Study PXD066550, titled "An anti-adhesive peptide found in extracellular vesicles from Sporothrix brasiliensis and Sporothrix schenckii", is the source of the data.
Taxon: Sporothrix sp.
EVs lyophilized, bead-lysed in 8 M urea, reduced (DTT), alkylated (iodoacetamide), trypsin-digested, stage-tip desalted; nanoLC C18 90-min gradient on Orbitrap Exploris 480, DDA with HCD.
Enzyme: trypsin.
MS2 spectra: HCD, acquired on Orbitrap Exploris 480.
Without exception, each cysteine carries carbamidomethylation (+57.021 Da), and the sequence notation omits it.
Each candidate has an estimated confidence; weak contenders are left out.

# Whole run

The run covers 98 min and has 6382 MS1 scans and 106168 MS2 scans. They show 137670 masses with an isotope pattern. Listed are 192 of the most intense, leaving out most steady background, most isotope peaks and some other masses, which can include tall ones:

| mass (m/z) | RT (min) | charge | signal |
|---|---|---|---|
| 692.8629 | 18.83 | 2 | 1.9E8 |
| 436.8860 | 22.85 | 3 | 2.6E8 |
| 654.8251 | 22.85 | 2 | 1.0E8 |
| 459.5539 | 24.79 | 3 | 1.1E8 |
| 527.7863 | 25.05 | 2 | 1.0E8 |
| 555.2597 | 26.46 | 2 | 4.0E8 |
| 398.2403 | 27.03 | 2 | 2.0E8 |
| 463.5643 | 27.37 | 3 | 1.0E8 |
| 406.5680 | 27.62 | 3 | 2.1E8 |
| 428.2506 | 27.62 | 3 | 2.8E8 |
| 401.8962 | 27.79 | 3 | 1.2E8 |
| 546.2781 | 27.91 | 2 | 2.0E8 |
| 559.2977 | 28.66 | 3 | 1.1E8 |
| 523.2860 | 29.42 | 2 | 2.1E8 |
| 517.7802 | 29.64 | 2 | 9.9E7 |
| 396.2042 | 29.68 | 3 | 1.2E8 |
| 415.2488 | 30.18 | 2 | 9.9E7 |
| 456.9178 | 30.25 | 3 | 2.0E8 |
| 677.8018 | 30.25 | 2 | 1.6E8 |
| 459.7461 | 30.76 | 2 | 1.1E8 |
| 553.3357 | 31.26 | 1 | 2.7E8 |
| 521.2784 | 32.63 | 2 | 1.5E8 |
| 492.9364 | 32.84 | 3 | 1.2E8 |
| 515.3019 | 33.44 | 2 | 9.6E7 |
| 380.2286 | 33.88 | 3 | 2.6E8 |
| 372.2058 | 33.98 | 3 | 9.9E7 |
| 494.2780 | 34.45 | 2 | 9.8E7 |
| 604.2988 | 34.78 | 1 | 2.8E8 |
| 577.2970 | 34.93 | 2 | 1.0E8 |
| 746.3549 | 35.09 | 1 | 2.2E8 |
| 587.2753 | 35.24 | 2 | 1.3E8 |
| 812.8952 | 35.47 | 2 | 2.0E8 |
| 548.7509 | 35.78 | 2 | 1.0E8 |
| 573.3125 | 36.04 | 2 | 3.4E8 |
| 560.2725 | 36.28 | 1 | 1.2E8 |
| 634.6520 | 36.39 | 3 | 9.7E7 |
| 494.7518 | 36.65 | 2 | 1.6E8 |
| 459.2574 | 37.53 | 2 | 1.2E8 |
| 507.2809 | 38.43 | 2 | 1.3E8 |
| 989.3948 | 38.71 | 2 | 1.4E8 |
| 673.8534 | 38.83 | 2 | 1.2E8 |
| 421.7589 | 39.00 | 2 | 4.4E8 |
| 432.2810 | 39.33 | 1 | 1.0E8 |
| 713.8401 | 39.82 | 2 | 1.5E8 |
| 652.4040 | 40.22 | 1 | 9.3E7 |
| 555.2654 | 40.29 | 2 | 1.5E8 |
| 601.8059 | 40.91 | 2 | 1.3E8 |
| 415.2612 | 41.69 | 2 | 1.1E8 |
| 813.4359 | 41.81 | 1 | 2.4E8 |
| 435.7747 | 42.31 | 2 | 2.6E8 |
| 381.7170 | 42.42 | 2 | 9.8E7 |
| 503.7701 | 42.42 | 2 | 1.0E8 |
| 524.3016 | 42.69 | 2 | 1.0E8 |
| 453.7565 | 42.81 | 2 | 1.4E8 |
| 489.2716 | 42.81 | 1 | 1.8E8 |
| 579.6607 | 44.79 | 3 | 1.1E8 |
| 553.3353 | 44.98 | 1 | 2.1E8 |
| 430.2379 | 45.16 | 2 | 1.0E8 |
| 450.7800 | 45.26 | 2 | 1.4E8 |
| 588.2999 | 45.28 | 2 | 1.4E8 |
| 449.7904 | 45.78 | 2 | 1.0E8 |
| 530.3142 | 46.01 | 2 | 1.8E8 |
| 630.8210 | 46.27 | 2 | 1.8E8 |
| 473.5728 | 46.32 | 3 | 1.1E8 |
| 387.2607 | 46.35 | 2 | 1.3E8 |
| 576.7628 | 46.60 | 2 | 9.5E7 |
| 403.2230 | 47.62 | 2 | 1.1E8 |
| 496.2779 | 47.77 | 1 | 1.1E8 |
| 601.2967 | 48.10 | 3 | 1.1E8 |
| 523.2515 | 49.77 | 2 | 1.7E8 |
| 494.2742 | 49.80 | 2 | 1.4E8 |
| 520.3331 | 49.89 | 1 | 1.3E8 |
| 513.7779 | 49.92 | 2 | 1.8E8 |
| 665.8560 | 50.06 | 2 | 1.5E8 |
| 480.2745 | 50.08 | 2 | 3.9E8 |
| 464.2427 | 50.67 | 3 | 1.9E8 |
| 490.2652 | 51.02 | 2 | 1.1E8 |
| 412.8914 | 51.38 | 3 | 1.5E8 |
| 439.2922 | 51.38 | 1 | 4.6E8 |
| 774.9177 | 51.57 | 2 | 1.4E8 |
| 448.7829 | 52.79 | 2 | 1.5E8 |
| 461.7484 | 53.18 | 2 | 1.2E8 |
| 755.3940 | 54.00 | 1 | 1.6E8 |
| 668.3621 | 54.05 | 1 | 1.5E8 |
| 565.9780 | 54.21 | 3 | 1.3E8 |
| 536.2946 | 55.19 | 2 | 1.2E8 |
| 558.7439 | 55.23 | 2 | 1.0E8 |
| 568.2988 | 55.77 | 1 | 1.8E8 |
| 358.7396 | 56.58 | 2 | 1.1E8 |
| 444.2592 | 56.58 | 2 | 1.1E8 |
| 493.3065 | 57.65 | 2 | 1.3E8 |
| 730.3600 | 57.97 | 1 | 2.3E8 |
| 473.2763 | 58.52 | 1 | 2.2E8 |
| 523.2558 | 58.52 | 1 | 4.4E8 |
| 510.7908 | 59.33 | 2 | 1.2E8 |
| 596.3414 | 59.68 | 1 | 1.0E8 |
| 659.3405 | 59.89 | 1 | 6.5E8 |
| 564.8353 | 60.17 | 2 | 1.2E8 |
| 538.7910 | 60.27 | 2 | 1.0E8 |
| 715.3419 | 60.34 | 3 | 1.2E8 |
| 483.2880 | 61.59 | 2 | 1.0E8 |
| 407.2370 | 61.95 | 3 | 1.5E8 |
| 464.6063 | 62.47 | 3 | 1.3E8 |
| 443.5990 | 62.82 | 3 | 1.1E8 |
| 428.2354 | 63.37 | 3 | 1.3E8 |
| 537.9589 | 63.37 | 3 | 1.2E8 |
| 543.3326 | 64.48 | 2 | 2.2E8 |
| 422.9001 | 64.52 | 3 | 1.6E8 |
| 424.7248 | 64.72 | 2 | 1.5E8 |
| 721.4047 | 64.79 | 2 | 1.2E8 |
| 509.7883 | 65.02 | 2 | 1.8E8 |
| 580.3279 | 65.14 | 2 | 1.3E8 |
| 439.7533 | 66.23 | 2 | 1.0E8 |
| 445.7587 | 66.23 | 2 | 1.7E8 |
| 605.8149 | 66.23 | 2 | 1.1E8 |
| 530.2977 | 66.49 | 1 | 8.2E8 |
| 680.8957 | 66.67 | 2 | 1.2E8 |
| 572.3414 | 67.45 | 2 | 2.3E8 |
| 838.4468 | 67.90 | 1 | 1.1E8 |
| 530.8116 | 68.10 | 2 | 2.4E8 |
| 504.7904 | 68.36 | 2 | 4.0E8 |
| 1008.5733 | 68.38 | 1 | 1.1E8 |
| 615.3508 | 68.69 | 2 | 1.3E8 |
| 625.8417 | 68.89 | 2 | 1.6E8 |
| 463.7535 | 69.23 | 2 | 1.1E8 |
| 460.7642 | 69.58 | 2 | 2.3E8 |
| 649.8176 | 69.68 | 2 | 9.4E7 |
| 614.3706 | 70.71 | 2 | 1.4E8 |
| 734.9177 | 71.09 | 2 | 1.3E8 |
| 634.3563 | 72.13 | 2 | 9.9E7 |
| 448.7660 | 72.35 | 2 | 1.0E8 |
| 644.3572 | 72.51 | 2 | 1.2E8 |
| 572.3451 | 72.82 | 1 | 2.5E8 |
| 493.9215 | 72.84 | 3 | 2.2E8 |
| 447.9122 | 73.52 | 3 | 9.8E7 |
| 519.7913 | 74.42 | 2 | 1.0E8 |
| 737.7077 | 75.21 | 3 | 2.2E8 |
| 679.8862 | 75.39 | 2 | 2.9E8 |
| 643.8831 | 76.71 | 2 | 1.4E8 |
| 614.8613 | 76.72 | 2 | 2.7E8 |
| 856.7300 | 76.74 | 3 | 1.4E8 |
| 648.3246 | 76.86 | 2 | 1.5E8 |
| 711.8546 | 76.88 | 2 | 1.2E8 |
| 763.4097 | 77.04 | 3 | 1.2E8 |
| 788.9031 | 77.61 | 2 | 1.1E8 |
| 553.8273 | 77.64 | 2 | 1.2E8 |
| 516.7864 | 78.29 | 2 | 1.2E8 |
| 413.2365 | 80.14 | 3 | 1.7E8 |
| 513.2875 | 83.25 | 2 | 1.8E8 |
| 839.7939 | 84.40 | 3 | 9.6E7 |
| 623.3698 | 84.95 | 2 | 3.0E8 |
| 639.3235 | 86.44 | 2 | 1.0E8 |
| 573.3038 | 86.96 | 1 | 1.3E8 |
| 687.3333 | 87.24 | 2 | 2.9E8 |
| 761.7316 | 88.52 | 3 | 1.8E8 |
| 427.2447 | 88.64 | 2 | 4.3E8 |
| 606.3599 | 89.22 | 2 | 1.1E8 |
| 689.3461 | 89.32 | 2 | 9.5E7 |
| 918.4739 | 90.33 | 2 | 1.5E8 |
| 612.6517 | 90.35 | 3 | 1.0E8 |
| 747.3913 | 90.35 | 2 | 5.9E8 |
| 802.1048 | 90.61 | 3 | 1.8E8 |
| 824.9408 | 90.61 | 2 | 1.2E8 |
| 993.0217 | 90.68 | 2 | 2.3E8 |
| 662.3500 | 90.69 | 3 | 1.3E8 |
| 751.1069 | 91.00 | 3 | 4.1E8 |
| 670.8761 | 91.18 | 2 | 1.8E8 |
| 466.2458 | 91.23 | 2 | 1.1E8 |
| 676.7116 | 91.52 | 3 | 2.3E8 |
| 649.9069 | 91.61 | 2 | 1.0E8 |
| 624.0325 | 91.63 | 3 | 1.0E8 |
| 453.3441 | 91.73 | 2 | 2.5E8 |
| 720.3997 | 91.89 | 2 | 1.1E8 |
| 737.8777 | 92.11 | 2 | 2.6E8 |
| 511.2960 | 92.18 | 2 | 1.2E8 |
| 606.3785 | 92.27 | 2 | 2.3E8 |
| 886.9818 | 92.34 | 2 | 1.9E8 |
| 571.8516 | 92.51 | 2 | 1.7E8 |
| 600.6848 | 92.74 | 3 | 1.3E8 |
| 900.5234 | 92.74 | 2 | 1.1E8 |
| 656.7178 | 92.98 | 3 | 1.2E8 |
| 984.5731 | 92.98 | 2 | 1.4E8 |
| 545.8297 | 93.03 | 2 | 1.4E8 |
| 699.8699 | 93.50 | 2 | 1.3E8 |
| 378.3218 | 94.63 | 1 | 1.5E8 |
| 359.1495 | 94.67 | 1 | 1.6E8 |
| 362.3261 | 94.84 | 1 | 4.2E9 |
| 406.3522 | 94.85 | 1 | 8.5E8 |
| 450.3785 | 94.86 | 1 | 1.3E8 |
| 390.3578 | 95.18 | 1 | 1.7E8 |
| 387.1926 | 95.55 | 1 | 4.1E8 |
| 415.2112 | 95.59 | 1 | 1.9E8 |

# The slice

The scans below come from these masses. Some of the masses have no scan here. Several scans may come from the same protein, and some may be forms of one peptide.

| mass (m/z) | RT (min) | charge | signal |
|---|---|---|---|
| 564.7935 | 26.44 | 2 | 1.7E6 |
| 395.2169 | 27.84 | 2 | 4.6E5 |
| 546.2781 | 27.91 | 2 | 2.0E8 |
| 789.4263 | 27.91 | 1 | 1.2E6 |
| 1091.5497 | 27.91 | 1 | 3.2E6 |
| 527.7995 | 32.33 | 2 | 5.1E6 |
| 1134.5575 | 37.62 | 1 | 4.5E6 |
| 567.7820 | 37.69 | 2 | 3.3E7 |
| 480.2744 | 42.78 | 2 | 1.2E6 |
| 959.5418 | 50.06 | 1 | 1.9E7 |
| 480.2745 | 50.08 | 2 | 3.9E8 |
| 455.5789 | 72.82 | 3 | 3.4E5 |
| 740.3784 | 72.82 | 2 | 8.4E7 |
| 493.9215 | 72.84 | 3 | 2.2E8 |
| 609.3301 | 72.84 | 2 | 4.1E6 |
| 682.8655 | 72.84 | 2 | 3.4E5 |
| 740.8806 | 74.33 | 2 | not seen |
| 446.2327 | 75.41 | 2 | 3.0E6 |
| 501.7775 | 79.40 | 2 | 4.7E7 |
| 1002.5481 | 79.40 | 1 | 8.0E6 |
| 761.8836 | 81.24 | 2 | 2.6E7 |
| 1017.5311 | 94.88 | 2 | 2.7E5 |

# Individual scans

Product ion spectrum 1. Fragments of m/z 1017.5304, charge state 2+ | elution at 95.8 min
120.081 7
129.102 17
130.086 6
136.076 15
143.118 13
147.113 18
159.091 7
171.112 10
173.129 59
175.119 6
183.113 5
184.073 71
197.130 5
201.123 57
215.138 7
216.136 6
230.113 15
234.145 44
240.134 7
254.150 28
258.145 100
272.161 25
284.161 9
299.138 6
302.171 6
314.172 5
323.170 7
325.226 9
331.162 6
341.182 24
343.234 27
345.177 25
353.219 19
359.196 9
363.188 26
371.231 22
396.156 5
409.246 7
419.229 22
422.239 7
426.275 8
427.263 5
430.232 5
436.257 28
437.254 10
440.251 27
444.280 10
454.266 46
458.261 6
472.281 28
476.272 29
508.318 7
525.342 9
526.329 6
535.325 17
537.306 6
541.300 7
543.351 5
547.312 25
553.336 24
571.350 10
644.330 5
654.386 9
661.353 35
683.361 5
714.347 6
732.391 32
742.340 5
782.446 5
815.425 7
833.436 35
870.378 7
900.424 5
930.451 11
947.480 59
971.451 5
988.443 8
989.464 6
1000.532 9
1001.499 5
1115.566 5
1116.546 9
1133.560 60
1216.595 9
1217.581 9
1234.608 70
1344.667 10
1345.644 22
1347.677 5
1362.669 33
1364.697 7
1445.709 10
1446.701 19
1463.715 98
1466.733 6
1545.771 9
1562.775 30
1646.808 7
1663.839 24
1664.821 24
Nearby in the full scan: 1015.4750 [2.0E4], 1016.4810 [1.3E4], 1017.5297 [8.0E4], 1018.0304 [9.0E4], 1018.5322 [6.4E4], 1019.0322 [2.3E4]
Peptide: unidentified

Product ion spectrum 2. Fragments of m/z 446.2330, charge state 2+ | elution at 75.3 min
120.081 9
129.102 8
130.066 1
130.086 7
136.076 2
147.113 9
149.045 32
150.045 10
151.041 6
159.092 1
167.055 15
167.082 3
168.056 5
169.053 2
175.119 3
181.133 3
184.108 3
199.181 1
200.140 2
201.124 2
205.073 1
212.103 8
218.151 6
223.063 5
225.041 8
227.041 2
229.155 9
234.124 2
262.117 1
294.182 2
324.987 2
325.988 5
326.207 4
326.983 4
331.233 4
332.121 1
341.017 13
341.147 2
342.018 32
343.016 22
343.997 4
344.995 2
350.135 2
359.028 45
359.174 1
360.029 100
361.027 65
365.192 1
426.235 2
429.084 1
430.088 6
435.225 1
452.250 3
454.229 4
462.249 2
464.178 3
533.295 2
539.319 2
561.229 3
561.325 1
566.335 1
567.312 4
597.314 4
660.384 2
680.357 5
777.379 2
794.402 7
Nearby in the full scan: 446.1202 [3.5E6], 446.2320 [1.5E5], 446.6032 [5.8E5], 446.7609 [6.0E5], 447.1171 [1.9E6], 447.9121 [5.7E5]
Peptide: PNFSDIAK
Posterior probability: 85%
Close rivals: none of these 15%
Source protein: Mitochondrial porin (POR1, A0ABP0C614, Sporothrix eucalyptigena)
Fragment matches: immonium F = 120.081, y1-H2O = 129.102, y1-NH3 = 130.086, y1 = 147.113, a2 = 184.108, y2-H2O = 200.140, y2-NH3 = 201.124, b2 = 212.103, y2 = 218.151, y3 = 331.233, b3 = 359.174, y5 = 533.295, b5 = 561.229, y6 = 680.357, y7-NH3 = 777.379, y7 = 794.402

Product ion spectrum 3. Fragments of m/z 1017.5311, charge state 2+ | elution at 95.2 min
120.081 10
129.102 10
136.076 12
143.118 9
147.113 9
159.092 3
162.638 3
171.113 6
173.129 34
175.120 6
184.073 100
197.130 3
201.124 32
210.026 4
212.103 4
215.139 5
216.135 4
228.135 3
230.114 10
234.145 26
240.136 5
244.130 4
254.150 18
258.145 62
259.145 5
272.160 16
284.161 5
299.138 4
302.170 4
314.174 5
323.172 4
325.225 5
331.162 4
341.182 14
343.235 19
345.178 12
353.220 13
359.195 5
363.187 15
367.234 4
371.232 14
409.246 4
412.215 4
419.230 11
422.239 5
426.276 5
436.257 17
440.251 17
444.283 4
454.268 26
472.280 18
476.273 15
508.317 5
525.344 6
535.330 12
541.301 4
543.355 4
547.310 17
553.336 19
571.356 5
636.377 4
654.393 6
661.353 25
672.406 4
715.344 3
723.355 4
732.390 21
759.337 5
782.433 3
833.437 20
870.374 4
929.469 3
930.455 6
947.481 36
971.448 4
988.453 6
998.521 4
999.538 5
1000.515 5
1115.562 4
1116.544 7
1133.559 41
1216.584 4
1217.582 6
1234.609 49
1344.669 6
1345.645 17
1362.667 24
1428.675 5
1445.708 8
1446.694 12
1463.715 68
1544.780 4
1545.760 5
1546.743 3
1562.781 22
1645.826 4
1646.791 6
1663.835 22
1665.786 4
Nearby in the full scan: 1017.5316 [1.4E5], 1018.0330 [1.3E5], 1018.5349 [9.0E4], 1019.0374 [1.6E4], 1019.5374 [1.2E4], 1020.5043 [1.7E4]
Peptide: unknown

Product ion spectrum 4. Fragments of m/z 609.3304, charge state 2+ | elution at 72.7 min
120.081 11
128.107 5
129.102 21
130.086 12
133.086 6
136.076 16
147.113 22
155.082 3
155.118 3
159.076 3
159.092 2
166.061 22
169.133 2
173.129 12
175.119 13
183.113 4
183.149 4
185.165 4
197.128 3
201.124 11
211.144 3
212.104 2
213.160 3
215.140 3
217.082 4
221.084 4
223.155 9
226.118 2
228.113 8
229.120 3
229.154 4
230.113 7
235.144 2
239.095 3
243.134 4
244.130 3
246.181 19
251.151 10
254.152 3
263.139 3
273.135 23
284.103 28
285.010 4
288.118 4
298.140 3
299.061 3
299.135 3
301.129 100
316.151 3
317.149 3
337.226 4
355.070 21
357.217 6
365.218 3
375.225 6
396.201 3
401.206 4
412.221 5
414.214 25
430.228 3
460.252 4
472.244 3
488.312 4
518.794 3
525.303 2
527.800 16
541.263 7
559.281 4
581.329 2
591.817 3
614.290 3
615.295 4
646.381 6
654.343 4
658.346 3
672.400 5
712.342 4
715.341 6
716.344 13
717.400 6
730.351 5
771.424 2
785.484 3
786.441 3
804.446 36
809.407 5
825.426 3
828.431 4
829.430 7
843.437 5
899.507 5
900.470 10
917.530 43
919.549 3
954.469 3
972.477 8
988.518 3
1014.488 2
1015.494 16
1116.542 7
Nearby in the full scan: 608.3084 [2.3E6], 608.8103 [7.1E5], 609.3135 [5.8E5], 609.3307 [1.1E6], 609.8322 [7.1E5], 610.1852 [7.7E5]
Peptide: YHLSAGTLEVK
Posterior probability: 99%
Close rivals: none
Source protein: Mitochondrial porin (POR1, A0ABP0C614, Sporothrix eucalyptigena)
Fragment matches: y1-H2O = 129.102, y1-NH3 = 130.086, immonium Y = 136.076, y1 = 147.113, SA internal = 159.076, LS-CO internal = 173.129, LS-H2O internal = 183.113, TL-H2O internal = 197.128, LS internal = 201.124, AGT-H2O internal = 212.104, TL internal = 215.140, HL-CO internal = 223.155, EV internal = 229.120, y2-NH3 = 229.154, AGT internal = 230.113, LE internal = 243.134, y2 = 246.181, HL internal = 251.151, a2 = 273.135, b2 = 301.129, y3-H2O = 357.217, y3 = 375.225, b3-H2O = 396.201, GTLE internal = 401.206, b3 = 414.214, y4 = 488.312, y10-H2O++ = 518.794, y10++ = 527.800, y6 = 646.381, b7-H2O = 712.342, b7 = 730.351, y8-H2O = 786.441, y8 = 804.446, b8-H2O = 825.426, b8 = 843.437, y9 = 917.530, b9-H2O = 954.469, b9 = 972.477

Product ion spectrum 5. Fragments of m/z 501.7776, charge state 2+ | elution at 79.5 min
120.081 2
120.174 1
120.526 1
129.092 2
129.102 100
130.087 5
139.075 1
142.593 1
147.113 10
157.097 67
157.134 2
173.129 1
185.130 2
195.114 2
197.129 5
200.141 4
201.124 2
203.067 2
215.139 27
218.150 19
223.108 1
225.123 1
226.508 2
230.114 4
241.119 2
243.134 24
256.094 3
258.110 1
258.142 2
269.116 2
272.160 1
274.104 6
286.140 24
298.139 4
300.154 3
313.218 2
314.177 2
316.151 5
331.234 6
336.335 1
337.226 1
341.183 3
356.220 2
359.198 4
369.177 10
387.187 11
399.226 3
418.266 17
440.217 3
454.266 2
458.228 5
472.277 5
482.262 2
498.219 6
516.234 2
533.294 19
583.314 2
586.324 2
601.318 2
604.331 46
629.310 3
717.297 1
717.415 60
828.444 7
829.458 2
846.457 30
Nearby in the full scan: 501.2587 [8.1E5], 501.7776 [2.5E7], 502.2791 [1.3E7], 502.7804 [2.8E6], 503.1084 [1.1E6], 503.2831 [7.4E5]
Peptide: (+43.01)-LELADSLAK
Posterior probability: 85%
Close rivals: none of these 15%
Source protein: Mitochondrial porin (POR1, A0ABP0C614, Sporothrix eucalyptigena)
Fragment matches: a1 = 129.102, y1-NH3 = 130.087, y1 = 147.113, b1 = 157.097, LA-CO internal = 157.134, LA internal = 185.130, y2-H2O = 200.141, y2-NH3 = 201.124, DS internal = 203.067, EL-CO internal = 215.139, y2 = 218.150, EL-H2O internal = 225.123, EL internal = 243.134, ADS-H2O internal = 256.094, a2 = 258.142, SLA internal = 272.160, ADS internal = 274.104, b2 = 286.140, DSL-H2O internal = 298.139, LAD internal = 300.154, DSL internal = 316.151, y3 = 331.234, LADS internal = 387.187, b3 = 399.226, y4 = 418.266, y5 = 533.294, y6-H2O = 586.324, y6 = 604.331, y7 = 717.415, y8-H2O = 828.444, y8 = 846.457

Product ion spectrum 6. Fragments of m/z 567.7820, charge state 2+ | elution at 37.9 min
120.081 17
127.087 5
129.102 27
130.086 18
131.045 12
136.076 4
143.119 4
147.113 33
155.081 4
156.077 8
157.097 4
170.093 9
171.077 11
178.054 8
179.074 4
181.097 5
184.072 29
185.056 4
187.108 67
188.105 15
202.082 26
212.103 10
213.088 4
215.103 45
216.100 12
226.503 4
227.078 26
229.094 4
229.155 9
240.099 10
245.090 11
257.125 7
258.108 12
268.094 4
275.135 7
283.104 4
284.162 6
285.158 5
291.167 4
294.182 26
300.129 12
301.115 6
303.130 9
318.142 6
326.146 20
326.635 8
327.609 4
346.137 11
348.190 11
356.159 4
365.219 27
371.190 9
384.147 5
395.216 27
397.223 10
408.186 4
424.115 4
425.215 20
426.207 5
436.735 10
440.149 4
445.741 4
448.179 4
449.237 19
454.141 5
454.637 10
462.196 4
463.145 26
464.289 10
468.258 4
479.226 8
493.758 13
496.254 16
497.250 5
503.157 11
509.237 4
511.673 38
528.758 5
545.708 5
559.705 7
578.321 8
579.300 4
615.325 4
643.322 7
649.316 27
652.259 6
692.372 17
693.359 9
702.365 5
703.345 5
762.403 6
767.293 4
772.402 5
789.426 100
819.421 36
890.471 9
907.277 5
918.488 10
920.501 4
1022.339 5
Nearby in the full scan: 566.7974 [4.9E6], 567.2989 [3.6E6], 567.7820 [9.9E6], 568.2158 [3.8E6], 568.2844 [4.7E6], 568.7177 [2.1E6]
Peptide: (+43.01)-SNTPNNVAFK
Posterior probability: 90%
Close rivals: none
Source protein: Mitochondrial porin (POR1, A0ABP0C614, Sporothrix eucalyptigena)
Fragment matches: immonium F = 120.081, y1-H2O = 129.102, y1-NH3 = 130.086, b1 = 131.045, y1 = 147.113, b2-H2O = 227.078, b2 = 245.090, NVA internal = 285.158, y2 = 294.182, a3 = 318.142, PNN internal = 326.146, b3 = 346.137, y3-NH3 = 348.190, y3 = 365.219, y7++ = 395.216, PNNV internal = 425.215, y8-H2O++ = 436.735, y8++ = 445.741, y4 = 464.289, y9-H2O++ = 493.758, PNNVA internal = 496.254, PNNVAF internal = 643.322, y6 = 692.372, y7-NH3 = 772.402, y7 = 789.426, y8 = 890.471

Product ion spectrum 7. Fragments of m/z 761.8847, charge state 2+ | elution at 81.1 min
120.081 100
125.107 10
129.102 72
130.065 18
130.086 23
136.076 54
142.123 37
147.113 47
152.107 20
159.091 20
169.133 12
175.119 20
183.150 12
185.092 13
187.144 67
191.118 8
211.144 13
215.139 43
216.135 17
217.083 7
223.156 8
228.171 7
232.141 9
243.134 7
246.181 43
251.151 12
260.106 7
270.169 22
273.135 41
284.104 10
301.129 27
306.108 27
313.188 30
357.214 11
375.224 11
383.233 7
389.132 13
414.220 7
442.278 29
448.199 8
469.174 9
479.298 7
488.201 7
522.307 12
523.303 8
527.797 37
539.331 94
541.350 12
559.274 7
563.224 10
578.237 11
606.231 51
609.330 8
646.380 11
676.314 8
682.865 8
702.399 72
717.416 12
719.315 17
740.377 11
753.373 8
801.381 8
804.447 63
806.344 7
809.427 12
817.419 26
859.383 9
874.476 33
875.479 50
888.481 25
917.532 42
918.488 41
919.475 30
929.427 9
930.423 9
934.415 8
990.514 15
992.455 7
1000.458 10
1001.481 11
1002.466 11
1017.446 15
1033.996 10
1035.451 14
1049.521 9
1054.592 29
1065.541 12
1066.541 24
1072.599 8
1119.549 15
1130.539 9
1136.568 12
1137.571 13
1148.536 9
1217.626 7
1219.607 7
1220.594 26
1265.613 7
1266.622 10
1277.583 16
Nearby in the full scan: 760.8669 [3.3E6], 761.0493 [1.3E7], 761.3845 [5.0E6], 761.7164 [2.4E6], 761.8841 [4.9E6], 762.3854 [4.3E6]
Relative to scan 4, the neutral mass is about 305.11 Da heavier. The peaks in common include that scan's y1, y2, y3, y6, y8, y9 and y10++. Shifted by that mass: scan 4's b2 to 606.231 (b4 here), b3 to 719.315 (b5 here), b7 to 1035.451 (b9 here), b8 to 1148.536 (b10 here), b9 to 1277.583 (b11 here).
Peptide: (+43.01)-DFYHLSAGTLEVK
Posterior probability: 65%
Close rivals: none of these 35%
Source protein: Mitochondrial porin (POR1, A0ABP0C614, Sporothrix eucalyptigena), if the peptide is right
Fragment matches: immonium F = 120.081, y1-H2O = 129.102, y1-NH3 = 130.086, immonium Y = 136.076, y1 = 147.113, y2-H2O = 228.171, y2 = 246.181, b2 = 306.108, y3-H2O = 357.214, y3 = 375.224, FYH internal = 448.199, b3 = 469.174, y10++ = 527.797, a4 = 578.237, b4 = 606.231, y11++ = 609.330, y6 = 646.380, y12++ = 682.865, y7 = 717.416, b5 = 719.315, parent-NH3++ = 753.373, y8 = 804.447, b6 = 806.344, b7-H2O = 859.383, y9 = 917.532, b8 = 934.415, b9-H2O = 1017.446, b9 = 1035.451, y10 = 1054.592, b10-H2O = 1130.539, b10 = 1148.536, b11 = 1277.583

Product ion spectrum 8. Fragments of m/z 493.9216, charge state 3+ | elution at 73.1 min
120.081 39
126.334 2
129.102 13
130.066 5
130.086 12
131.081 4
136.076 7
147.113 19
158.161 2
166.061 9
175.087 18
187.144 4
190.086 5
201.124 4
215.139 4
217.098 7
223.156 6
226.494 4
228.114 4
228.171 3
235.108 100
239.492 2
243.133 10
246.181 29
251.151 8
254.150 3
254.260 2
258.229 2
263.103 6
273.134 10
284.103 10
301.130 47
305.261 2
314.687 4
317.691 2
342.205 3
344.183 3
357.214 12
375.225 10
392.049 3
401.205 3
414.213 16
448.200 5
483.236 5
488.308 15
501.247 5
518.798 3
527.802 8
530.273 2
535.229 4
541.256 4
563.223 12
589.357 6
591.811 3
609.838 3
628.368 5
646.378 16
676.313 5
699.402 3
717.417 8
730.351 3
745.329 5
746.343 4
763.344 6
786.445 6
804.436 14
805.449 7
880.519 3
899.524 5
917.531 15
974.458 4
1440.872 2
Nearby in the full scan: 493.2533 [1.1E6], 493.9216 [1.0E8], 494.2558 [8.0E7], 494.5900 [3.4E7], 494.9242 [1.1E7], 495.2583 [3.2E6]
Compared with scan 4, the neutral mass is about 262.10 Da heavier. The two peak together, so the shorter may have broken off the longer in the ion source. Recurring here: that scan's y1, y2, y3, y4, y6, y8, y9 and y10++. Moved by the same mass: scan 4's b2 to 563.223 (b4 here), b3 to 676.313 (b5 here).
Peptide: DFYHLSAGTLEVK
Posterior probability: 99%
Close rivals: none
Source protein: Mitochondrial porin (POR1, A0ABP0C614, Sporothrix eucalyptigena)
Fragment matches: immonium F = 120.081, y1-H2O = 129.102, y1-NH3 = 130.086, immonium Y = 136.076, y1 = 147.113, TL-CO internal = 187.144, LS internal = 201.124, TL internal = 215.139, HL-CO internal = 223.156, y2-H2O = 228.171, a2 = 235.108, LE internal = 243.133, y2 = 246.181, HL internal = 251.151, b2 = 263.103, YH-CO internal = 273.134, YH internal = 301.130, y6-H2O++ = 314.687, LEV internal = 342.205, TLE internal = 344.183, y3-H2O = 357.214, y3 = 375.225, GTLE internal = 401.205, YHL internal = 414.213, FYH internal = 448.200, y4 = 488.308, YHLS internal = 501.247, y10-H2O++ = 518.798, y10++ = 527.802, a4 = 535.229, b4 = 563.223, y5 = 589.357, y6-H2O = 628.368, y6 = 646.378, b5 = 676.313, y7-H2O = 699.402, y7 = 717.417, b6-H2O = 745.329, b6 = 763.344, y8-H2O = 786.445, y8 = 804.436, y9-H2O = 899.524, y9 = 917.531

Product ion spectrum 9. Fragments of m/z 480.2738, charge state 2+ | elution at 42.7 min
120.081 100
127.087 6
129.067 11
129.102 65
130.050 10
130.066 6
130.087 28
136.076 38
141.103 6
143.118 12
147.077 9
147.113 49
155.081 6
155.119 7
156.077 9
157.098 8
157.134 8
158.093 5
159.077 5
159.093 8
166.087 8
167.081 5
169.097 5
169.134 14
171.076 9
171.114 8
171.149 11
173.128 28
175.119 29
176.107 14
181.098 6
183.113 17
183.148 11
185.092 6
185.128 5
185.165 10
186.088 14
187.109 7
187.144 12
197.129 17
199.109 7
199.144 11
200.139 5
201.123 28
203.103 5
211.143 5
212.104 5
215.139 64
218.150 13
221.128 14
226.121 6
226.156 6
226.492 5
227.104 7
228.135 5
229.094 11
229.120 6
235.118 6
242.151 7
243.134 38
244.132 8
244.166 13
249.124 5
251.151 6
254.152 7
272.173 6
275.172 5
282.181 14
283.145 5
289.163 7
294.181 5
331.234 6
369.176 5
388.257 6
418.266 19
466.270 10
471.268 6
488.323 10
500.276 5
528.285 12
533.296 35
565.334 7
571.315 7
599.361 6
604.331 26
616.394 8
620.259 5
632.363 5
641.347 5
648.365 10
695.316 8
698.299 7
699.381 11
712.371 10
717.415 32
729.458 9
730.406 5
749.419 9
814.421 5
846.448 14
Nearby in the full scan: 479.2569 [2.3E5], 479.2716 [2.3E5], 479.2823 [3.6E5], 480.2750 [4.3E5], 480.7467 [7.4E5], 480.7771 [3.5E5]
Compared with scan 5, this peptide measures about 43.01 Da lighter. Shared peaks include that scan's y1, y2, y3, y4, y5, y6 and y7. Shifted by that mass: scan 5's b2 to 243.134.
Peptide: LELADSLAK
Posterior probability: 99%
Close rivals: none
Source protein: Mitochondrial porin (POR1, A0ABP0C614, Sporothrix eucalyptigena)
Fragment matches: y1-H2O = 129.102, y1-NH3 = 130.087, y1 = 147.113, y2-H2O = 200.139, y2-NH3 = 201.123, a2 = 215.139, y2 = 218.150, b2 = 243.134, y3 = 331.234, y4 = 418.266, parent-H2O++ = 471.268, y5 = 533.296, y6 = 604.331, y7 = 717.415

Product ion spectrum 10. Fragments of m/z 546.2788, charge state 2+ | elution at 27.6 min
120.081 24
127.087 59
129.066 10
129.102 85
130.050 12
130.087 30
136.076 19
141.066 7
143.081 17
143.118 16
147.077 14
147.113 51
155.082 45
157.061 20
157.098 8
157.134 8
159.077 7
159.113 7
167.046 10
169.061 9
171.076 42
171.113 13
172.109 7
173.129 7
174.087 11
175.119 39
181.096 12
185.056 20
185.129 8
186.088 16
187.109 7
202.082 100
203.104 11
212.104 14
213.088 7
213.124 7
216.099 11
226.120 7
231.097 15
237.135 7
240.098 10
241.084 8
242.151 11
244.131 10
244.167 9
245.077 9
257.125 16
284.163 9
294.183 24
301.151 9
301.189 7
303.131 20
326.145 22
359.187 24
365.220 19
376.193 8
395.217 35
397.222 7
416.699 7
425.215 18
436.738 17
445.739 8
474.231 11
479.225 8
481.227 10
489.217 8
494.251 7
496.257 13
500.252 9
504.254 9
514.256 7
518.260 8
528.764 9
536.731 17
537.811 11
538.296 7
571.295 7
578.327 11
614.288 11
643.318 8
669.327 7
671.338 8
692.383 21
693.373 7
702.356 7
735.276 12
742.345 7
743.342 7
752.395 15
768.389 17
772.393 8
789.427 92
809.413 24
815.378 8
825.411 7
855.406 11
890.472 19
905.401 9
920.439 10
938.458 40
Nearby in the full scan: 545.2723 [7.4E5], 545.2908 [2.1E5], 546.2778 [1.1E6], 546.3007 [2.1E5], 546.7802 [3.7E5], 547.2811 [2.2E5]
Against scan 6, this peptide measures about 43.01 Da lighter. The peaks in common include scan 6's y1, y2, y3, y6, y7, y7++, y8 and y8++. Moved by the same mass: that scan's b2 to 202.082, b3 to 303.131.
Peptide: SNTPNNVAFK
Posterior probability: 99%
Close rivals: none
Source protein: Mitochondrial porin (POR1, A0ABP0C614, Sporothrix eucalyptigena)
Fragment matches: immonium F = 120.081, y1-H2O = 129.102, y1-NH3 = 130.087, y1 = 147.113, a2 = 174.087, b2-NH3 = 185.056, b2 = 202.082, y2 = 294.183, b3 = 303.131, PNN internal = 326.145, y3 = 365.220, y7++ = 395.217, PNNV internal = 425.215, y8-H2O++ = 436.738, y8++ = 445.739, y9-NH3++ = 494.251, y5 = 578.327, PNNVAF internal = 643.318, y6 = 692.383, y7-NH3 = 772.393, y7 = 789.427, y8 = 890.472

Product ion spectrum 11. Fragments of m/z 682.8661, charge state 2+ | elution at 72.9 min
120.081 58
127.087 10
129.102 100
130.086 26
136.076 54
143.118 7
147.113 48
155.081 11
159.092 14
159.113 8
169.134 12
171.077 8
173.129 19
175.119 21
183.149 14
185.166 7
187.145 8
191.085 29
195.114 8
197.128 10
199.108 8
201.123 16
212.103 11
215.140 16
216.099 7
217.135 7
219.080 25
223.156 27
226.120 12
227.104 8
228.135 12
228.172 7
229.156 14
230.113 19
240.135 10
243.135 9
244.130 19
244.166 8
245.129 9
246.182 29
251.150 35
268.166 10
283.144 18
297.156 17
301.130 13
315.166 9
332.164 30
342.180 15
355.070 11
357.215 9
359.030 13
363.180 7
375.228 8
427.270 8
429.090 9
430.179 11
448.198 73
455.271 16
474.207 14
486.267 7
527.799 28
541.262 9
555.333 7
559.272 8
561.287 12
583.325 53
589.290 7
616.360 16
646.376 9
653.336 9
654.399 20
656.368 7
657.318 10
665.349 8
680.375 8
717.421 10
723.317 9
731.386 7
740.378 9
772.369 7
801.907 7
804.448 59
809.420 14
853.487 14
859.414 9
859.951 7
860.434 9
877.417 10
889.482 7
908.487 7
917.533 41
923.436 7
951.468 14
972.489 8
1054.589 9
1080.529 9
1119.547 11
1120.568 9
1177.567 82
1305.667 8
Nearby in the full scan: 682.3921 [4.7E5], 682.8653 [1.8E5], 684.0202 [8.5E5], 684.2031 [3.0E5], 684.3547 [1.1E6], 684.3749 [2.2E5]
Compared with scan 8, the neutral mass is about 115.03 Da lighter. The two peak together, so the shorter may have broken off the longer in the ion source. Recurring here: that scan's y1, y2, y3, y6, y7, y8, y9 and y10++. Shifted by that mass: that scan's b4 to 448.198 (b3 here), b5 to 561.287 (b4 here).
Peptide: FYHLSAGTLEVK
Posterior probability: 99%
Close rivals: none
Source protein: Mitochondrial porin (POR1, A0ABP0C614, Sporothrix eucalyptigena)
Fragment matches: immonium F = 120.081, y1-H2O = 129.102, y1-NH3 = 130.086, immonium Y = 136.076, y1 = 147.113, AGT-H2O internal = 212.103, SAG internal = 216.099, y2-H2O = 228.172, y2-NH3 = 229.156, AGT internal = 230.113, y2 = 246.182, a2 = 283.144, y3-H2O = 357.215, y3 = 375.228, b3 = 448.198, y10++ = 527.799, b4 = 561.287, y6 = 646.376, y7 = 717.421, y8 = 804.448, b8-H2O = 859.414, b8 = 877.417, y9 = 917.533, b9-H2O = 972.489, y10 = 1054.589, b10 = 1119.547

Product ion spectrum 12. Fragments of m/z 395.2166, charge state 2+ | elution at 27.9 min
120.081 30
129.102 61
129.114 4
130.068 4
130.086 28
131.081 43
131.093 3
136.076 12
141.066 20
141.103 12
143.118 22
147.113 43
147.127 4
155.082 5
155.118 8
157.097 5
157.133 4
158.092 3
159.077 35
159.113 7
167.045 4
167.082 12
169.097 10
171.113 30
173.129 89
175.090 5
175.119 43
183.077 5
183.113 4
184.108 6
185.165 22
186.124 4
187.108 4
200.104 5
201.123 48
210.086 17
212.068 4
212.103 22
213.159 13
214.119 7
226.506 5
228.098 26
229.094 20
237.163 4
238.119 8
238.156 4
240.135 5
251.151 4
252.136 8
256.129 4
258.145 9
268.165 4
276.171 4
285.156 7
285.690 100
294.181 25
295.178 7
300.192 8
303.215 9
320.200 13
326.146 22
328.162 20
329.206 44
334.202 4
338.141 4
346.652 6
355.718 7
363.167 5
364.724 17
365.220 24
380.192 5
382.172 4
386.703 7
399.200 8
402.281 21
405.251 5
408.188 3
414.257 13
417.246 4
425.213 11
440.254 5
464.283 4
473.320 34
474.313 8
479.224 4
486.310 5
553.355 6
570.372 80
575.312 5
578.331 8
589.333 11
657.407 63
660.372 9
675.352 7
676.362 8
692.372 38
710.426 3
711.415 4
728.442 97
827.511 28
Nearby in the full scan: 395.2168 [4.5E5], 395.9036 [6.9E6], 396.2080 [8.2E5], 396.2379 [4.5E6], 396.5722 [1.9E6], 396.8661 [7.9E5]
Relative to scan 10, the neutral mass is about 302.12 Da lighter. The peaks in common include scan 10's y1, y2, y3, y5 and y6.
Peptide: PNNVAFK
Posterior probability: 99%
Close rivals: none
Source protein: Mitochondrial porin (POR1, A0ABP0C614, Sporothrix eucalyptigena)
Fragment matches: immonium F = 120.081, y1-H2O = 129.102, y1-NH3 = 130.086, y1 = 147.113, a2 = 184.108, b2 = 212.103, y2-H2O = 276.171, y2 = 294.181, b3 = 326.146, y3 = 365.220, parent-NH3++ = 386.703, b4-NH3 = 408.188, b4 = 425.213, y4 = 464.283, b5-NH3 = 479.224, y5 = 578.331, y6-NH3 = 675.352, y6 = 692.372

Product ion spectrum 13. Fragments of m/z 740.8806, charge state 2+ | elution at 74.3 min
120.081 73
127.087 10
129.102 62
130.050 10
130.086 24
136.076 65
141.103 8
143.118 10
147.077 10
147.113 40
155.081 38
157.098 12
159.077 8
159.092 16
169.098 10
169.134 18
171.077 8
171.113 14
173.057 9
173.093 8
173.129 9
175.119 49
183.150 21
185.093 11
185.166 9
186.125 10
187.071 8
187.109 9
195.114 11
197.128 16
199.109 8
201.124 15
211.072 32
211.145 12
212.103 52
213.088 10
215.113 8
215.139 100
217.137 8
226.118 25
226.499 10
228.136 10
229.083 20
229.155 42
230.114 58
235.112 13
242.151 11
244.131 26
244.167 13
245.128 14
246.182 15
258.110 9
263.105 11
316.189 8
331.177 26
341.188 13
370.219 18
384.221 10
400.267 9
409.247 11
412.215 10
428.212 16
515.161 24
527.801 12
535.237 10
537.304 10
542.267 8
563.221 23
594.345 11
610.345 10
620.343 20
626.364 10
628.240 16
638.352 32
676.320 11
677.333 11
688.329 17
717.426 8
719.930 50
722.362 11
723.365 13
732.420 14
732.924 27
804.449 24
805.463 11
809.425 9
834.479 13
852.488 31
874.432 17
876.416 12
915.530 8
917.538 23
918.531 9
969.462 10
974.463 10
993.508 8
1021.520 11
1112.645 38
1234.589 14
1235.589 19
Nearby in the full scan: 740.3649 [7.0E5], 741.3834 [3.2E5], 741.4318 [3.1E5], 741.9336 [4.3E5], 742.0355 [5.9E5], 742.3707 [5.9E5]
Peptide: DFYHLSAGTLEVK isolated at M+1
Posterior probability: 99%
Close rivals: none
Source protein: Mitochondrial porin (POR1, A0ABP0C614, Sporothrix eucalyptigena)
Fragment matches: immonium F = 120.081, y1-H2O = 129.102, y1-NH3 = 130.086, immonium Y = 136.076, y1 = 147.113, AGT-H2O internal = 212.103, y2-NH3 = 229.155, AGT internal = 230.114, a2 = 235.112, y2 = 246.182, b2 = 263.105, y10++ = 527.801, a4 = 535.237, b4 = 563.221, b5 = 676.320, y7 = 717.426, y8 = 804.449, y9 = 917.538, b11 = 1234.589, b11 M+1 = 1235.589

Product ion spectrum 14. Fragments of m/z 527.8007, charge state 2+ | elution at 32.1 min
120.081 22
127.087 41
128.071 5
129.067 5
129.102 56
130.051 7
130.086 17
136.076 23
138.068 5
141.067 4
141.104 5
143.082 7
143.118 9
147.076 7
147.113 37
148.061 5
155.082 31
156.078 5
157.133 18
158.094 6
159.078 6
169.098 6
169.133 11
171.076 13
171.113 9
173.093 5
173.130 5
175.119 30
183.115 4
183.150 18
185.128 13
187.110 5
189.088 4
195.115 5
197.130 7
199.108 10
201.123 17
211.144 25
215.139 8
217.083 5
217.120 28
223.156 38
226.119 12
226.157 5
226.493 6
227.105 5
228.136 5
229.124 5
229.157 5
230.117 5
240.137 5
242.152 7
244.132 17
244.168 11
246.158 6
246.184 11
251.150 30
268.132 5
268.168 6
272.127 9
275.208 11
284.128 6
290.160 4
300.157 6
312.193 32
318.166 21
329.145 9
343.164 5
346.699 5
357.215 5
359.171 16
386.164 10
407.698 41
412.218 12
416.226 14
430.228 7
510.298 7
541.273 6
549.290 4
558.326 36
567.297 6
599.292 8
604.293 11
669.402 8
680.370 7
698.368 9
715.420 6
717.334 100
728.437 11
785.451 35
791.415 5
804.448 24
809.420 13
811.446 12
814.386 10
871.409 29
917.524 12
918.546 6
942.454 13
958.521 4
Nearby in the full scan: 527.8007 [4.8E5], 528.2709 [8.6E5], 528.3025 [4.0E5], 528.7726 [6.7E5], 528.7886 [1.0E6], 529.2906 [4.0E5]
Compared with scan 4, this peptide measures about 163.06 Da lighter. Shared peaks include scan 4's y1, y2, y8 and y9. Moved by the same mass: scan 4's b3 to 251.150 (b2 here), b7 to 567.297 (b6 here), b8 to 680.370 (b7 here), b9 to 809.420 (b8 here).
Peptide: HLSAGTLEVK
Posterior probability: 99%
Close rivals: none
Source protein: Mitochondrial porin (POR1, A0ABP0C614, Sporothrix eucalyptigena)
Fragment matches: y1-H2O = 129.102, y1-NH3 = 130.086, y1 = 147.113, a2 = 223.156, y2-NH3 = 229.157, y2 = 246.184, b2 = 251.150, y3-H2O = 357.215, b6 = 567.297, b7 = 680.370, b8-H2O = 791.415, y8 = 804.448, b8 = 809.420, y9 = 917.524

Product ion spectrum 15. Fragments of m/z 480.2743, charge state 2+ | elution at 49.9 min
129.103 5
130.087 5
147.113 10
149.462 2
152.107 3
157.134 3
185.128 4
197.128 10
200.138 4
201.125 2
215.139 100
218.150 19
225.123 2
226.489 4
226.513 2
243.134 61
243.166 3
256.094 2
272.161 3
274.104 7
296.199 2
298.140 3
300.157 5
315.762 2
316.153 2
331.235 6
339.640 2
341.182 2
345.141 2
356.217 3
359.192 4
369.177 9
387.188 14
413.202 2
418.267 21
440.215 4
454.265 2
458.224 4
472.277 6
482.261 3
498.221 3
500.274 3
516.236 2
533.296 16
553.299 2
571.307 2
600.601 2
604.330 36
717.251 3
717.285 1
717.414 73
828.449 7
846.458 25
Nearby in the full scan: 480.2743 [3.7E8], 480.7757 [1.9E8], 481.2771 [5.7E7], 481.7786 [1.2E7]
The same precursor as scan 9, but 7 min later. Recurring here: that scan's b2, y1, y2, y3, y4, y5, y6 and y7.
Peptide: LELADSLAK
Posterior probability: 99%
Close rivals: none
Source protein: Mitochondrial porin (POR1, A0ABP0C614, Sporothrix eucalyptigena)
Fragment matches: y1-H2O = 129.103, y1-NH3 = 130.087, y1 = 147.113, LA-CO internal = 157.134, LA internal = 185.128, y2-H2O = 200.138, y2-NH3 = 201.125, a2 = 215.139, y2 = 218.150, b2-H2O = 225.123, b2 = 243.134, ADS-H2O internal = 256.094, SLA internal = 272.161, ADS internal = 274.104, DSL-H2O internal = 298.140, LAD internal = 300.157, DSL internal = 316.153, y3 = 331.235, b3 = 356.217, LADS internal = 387.188, y4 = 418.267, y5 = 533.296, y6 = 604.330, y7 = 717.414, y8-H2O = 828.449, y8 = 846.458

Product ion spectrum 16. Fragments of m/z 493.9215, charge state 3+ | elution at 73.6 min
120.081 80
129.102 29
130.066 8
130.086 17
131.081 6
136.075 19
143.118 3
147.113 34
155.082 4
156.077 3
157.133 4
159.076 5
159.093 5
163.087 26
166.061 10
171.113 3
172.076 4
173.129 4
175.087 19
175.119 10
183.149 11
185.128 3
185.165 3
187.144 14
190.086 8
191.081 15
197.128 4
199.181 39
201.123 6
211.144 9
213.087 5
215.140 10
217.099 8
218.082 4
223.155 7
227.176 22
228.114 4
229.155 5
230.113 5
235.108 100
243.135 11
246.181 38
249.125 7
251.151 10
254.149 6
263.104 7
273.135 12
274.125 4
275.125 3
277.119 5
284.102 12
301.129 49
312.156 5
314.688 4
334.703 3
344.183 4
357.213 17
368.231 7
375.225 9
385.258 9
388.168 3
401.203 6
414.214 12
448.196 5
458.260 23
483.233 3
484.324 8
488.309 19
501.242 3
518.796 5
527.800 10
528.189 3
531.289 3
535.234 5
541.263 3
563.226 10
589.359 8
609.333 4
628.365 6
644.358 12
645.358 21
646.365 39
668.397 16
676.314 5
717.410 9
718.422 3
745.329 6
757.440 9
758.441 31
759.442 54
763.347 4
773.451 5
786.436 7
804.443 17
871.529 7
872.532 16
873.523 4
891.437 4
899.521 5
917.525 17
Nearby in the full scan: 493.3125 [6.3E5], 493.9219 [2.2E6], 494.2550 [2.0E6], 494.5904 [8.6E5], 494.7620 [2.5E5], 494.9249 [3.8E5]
The same precursor as scan 8. The peaks in common include scan 8's y3, y4, y5, y6, y7, y8, y9 and y10++.
Peptide: DFYHLSAGTLEVK
Posterior probability: 99%
Close rivals: none
Source protein: Mitochondrial porin (POR1, A0ABP0C614, Sporothrix eucalyptigena)
Fragment matches: immonium F = 120.081, y1-H2O = 129.102, y1-NH3 = 130.086, SA-CO internal = 131.081, immonium Y = 136.075, y1 = 147.113, SA internal = 159.076, LS-CO internal = 173.129, TL-CO internal = 187.144, TL-H2O internal = 197.128, LS internal = 201.123, TL internal = 215.140, HL-CO internal = 223.155, y2-NH3 = 229.155, AGT internal = 230.113, a2 = 235.108, LE internal = 243.135, y2 = 246.181, HL internal = 251.151, b2 = 263.104, YH-CO internal = 273.135, YH internal = 301.129, y6-H2O++ = 314.688, TLE internal = 344.183, y3-H2O = 357.213, y3 = 375.225, GTLE internal = 401.203, YHL internal = 414.214, FYH internal = 448.196, y4 = 488.309, y10-H2O++ = 518.796, y10++ = 527.800, a4 = 535.234, b4 = 563.226, y5 = 589.359, y11++ = 609.333, y6-H2O = 628.365, y6 = 646.365, b5 = 676.314, y7 = 717.410, b6-H2O = 745.329, b6 = 763.347, y8-H2O = 786.436, y8 = 804.443, y9-H2O = 899.521, y9 = 917.525

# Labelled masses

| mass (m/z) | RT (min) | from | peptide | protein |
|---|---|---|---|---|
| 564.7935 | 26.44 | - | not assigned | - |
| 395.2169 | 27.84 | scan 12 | PNNVAFK | POR1 |
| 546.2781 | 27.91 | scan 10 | SNTPNNVAFK | POR1 |
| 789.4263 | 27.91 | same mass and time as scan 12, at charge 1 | PNNVAFK | POR1 |
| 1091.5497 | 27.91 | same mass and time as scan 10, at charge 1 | SNTPNNVAFK | POR1 |
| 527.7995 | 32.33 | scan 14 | HLSAGTLEVK | POR1 |
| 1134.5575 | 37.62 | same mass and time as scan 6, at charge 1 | (+43.01)-SNTPNNVAFK | POR1 |
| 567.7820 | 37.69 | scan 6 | (+43.01)-SNTPNNVAFK | POR1 |
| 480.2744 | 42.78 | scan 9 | LELADSLAK | POR1 |
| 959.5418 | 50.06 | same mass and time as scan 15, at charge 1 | LELADSLAK | POR1 |
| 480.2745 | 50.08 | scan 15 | LELADSLAK | POR1 |
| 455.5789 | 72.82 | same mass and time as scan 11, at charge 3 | FYHLSAGTLEVK | POR1 |
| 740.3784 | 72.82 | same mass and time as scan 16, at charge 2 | DFYHLSAGTLEVK | POR1 |
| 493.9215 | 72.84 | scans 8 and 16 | DFYHLSAGTLEVK | POR1 |
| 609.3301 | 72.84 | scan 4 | YHLSAGTLEVK | POR1 |
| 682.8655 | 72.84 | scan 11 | FYHLSAGTLEVK | POR1 |
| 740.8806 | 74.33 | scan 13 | DFYHLSAGTLEVK isolated at M+1 | POR1 |
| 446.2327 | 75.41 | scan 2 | PNFSDIAK | POR1 |
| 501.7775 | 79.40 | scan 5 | (+43.01)-LELADSLAK | POR1 |
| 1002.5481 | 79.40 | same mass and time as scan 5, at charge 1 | (+43.01)-LELADSLAK | POR1 |
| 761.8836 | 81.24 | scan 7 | (+43.01)-DFYHLSAGTLEVK (uncertain) | POR1, if the peptide is right |
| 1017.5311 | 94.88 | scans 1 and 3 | not assigned | - |

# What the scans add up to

- Scans 2, 4, 5, 6, 8, 9, 10, 11, 12, 13, 14, 15 and 16: 8 peptides of Mitochondrial porin (POR1, A0ABP0C614, Sporothrix eucalyptigena). These scans cover residues 4-11, 20-42 and 84-92 of its 283 residues. Scan 7 may belong here too.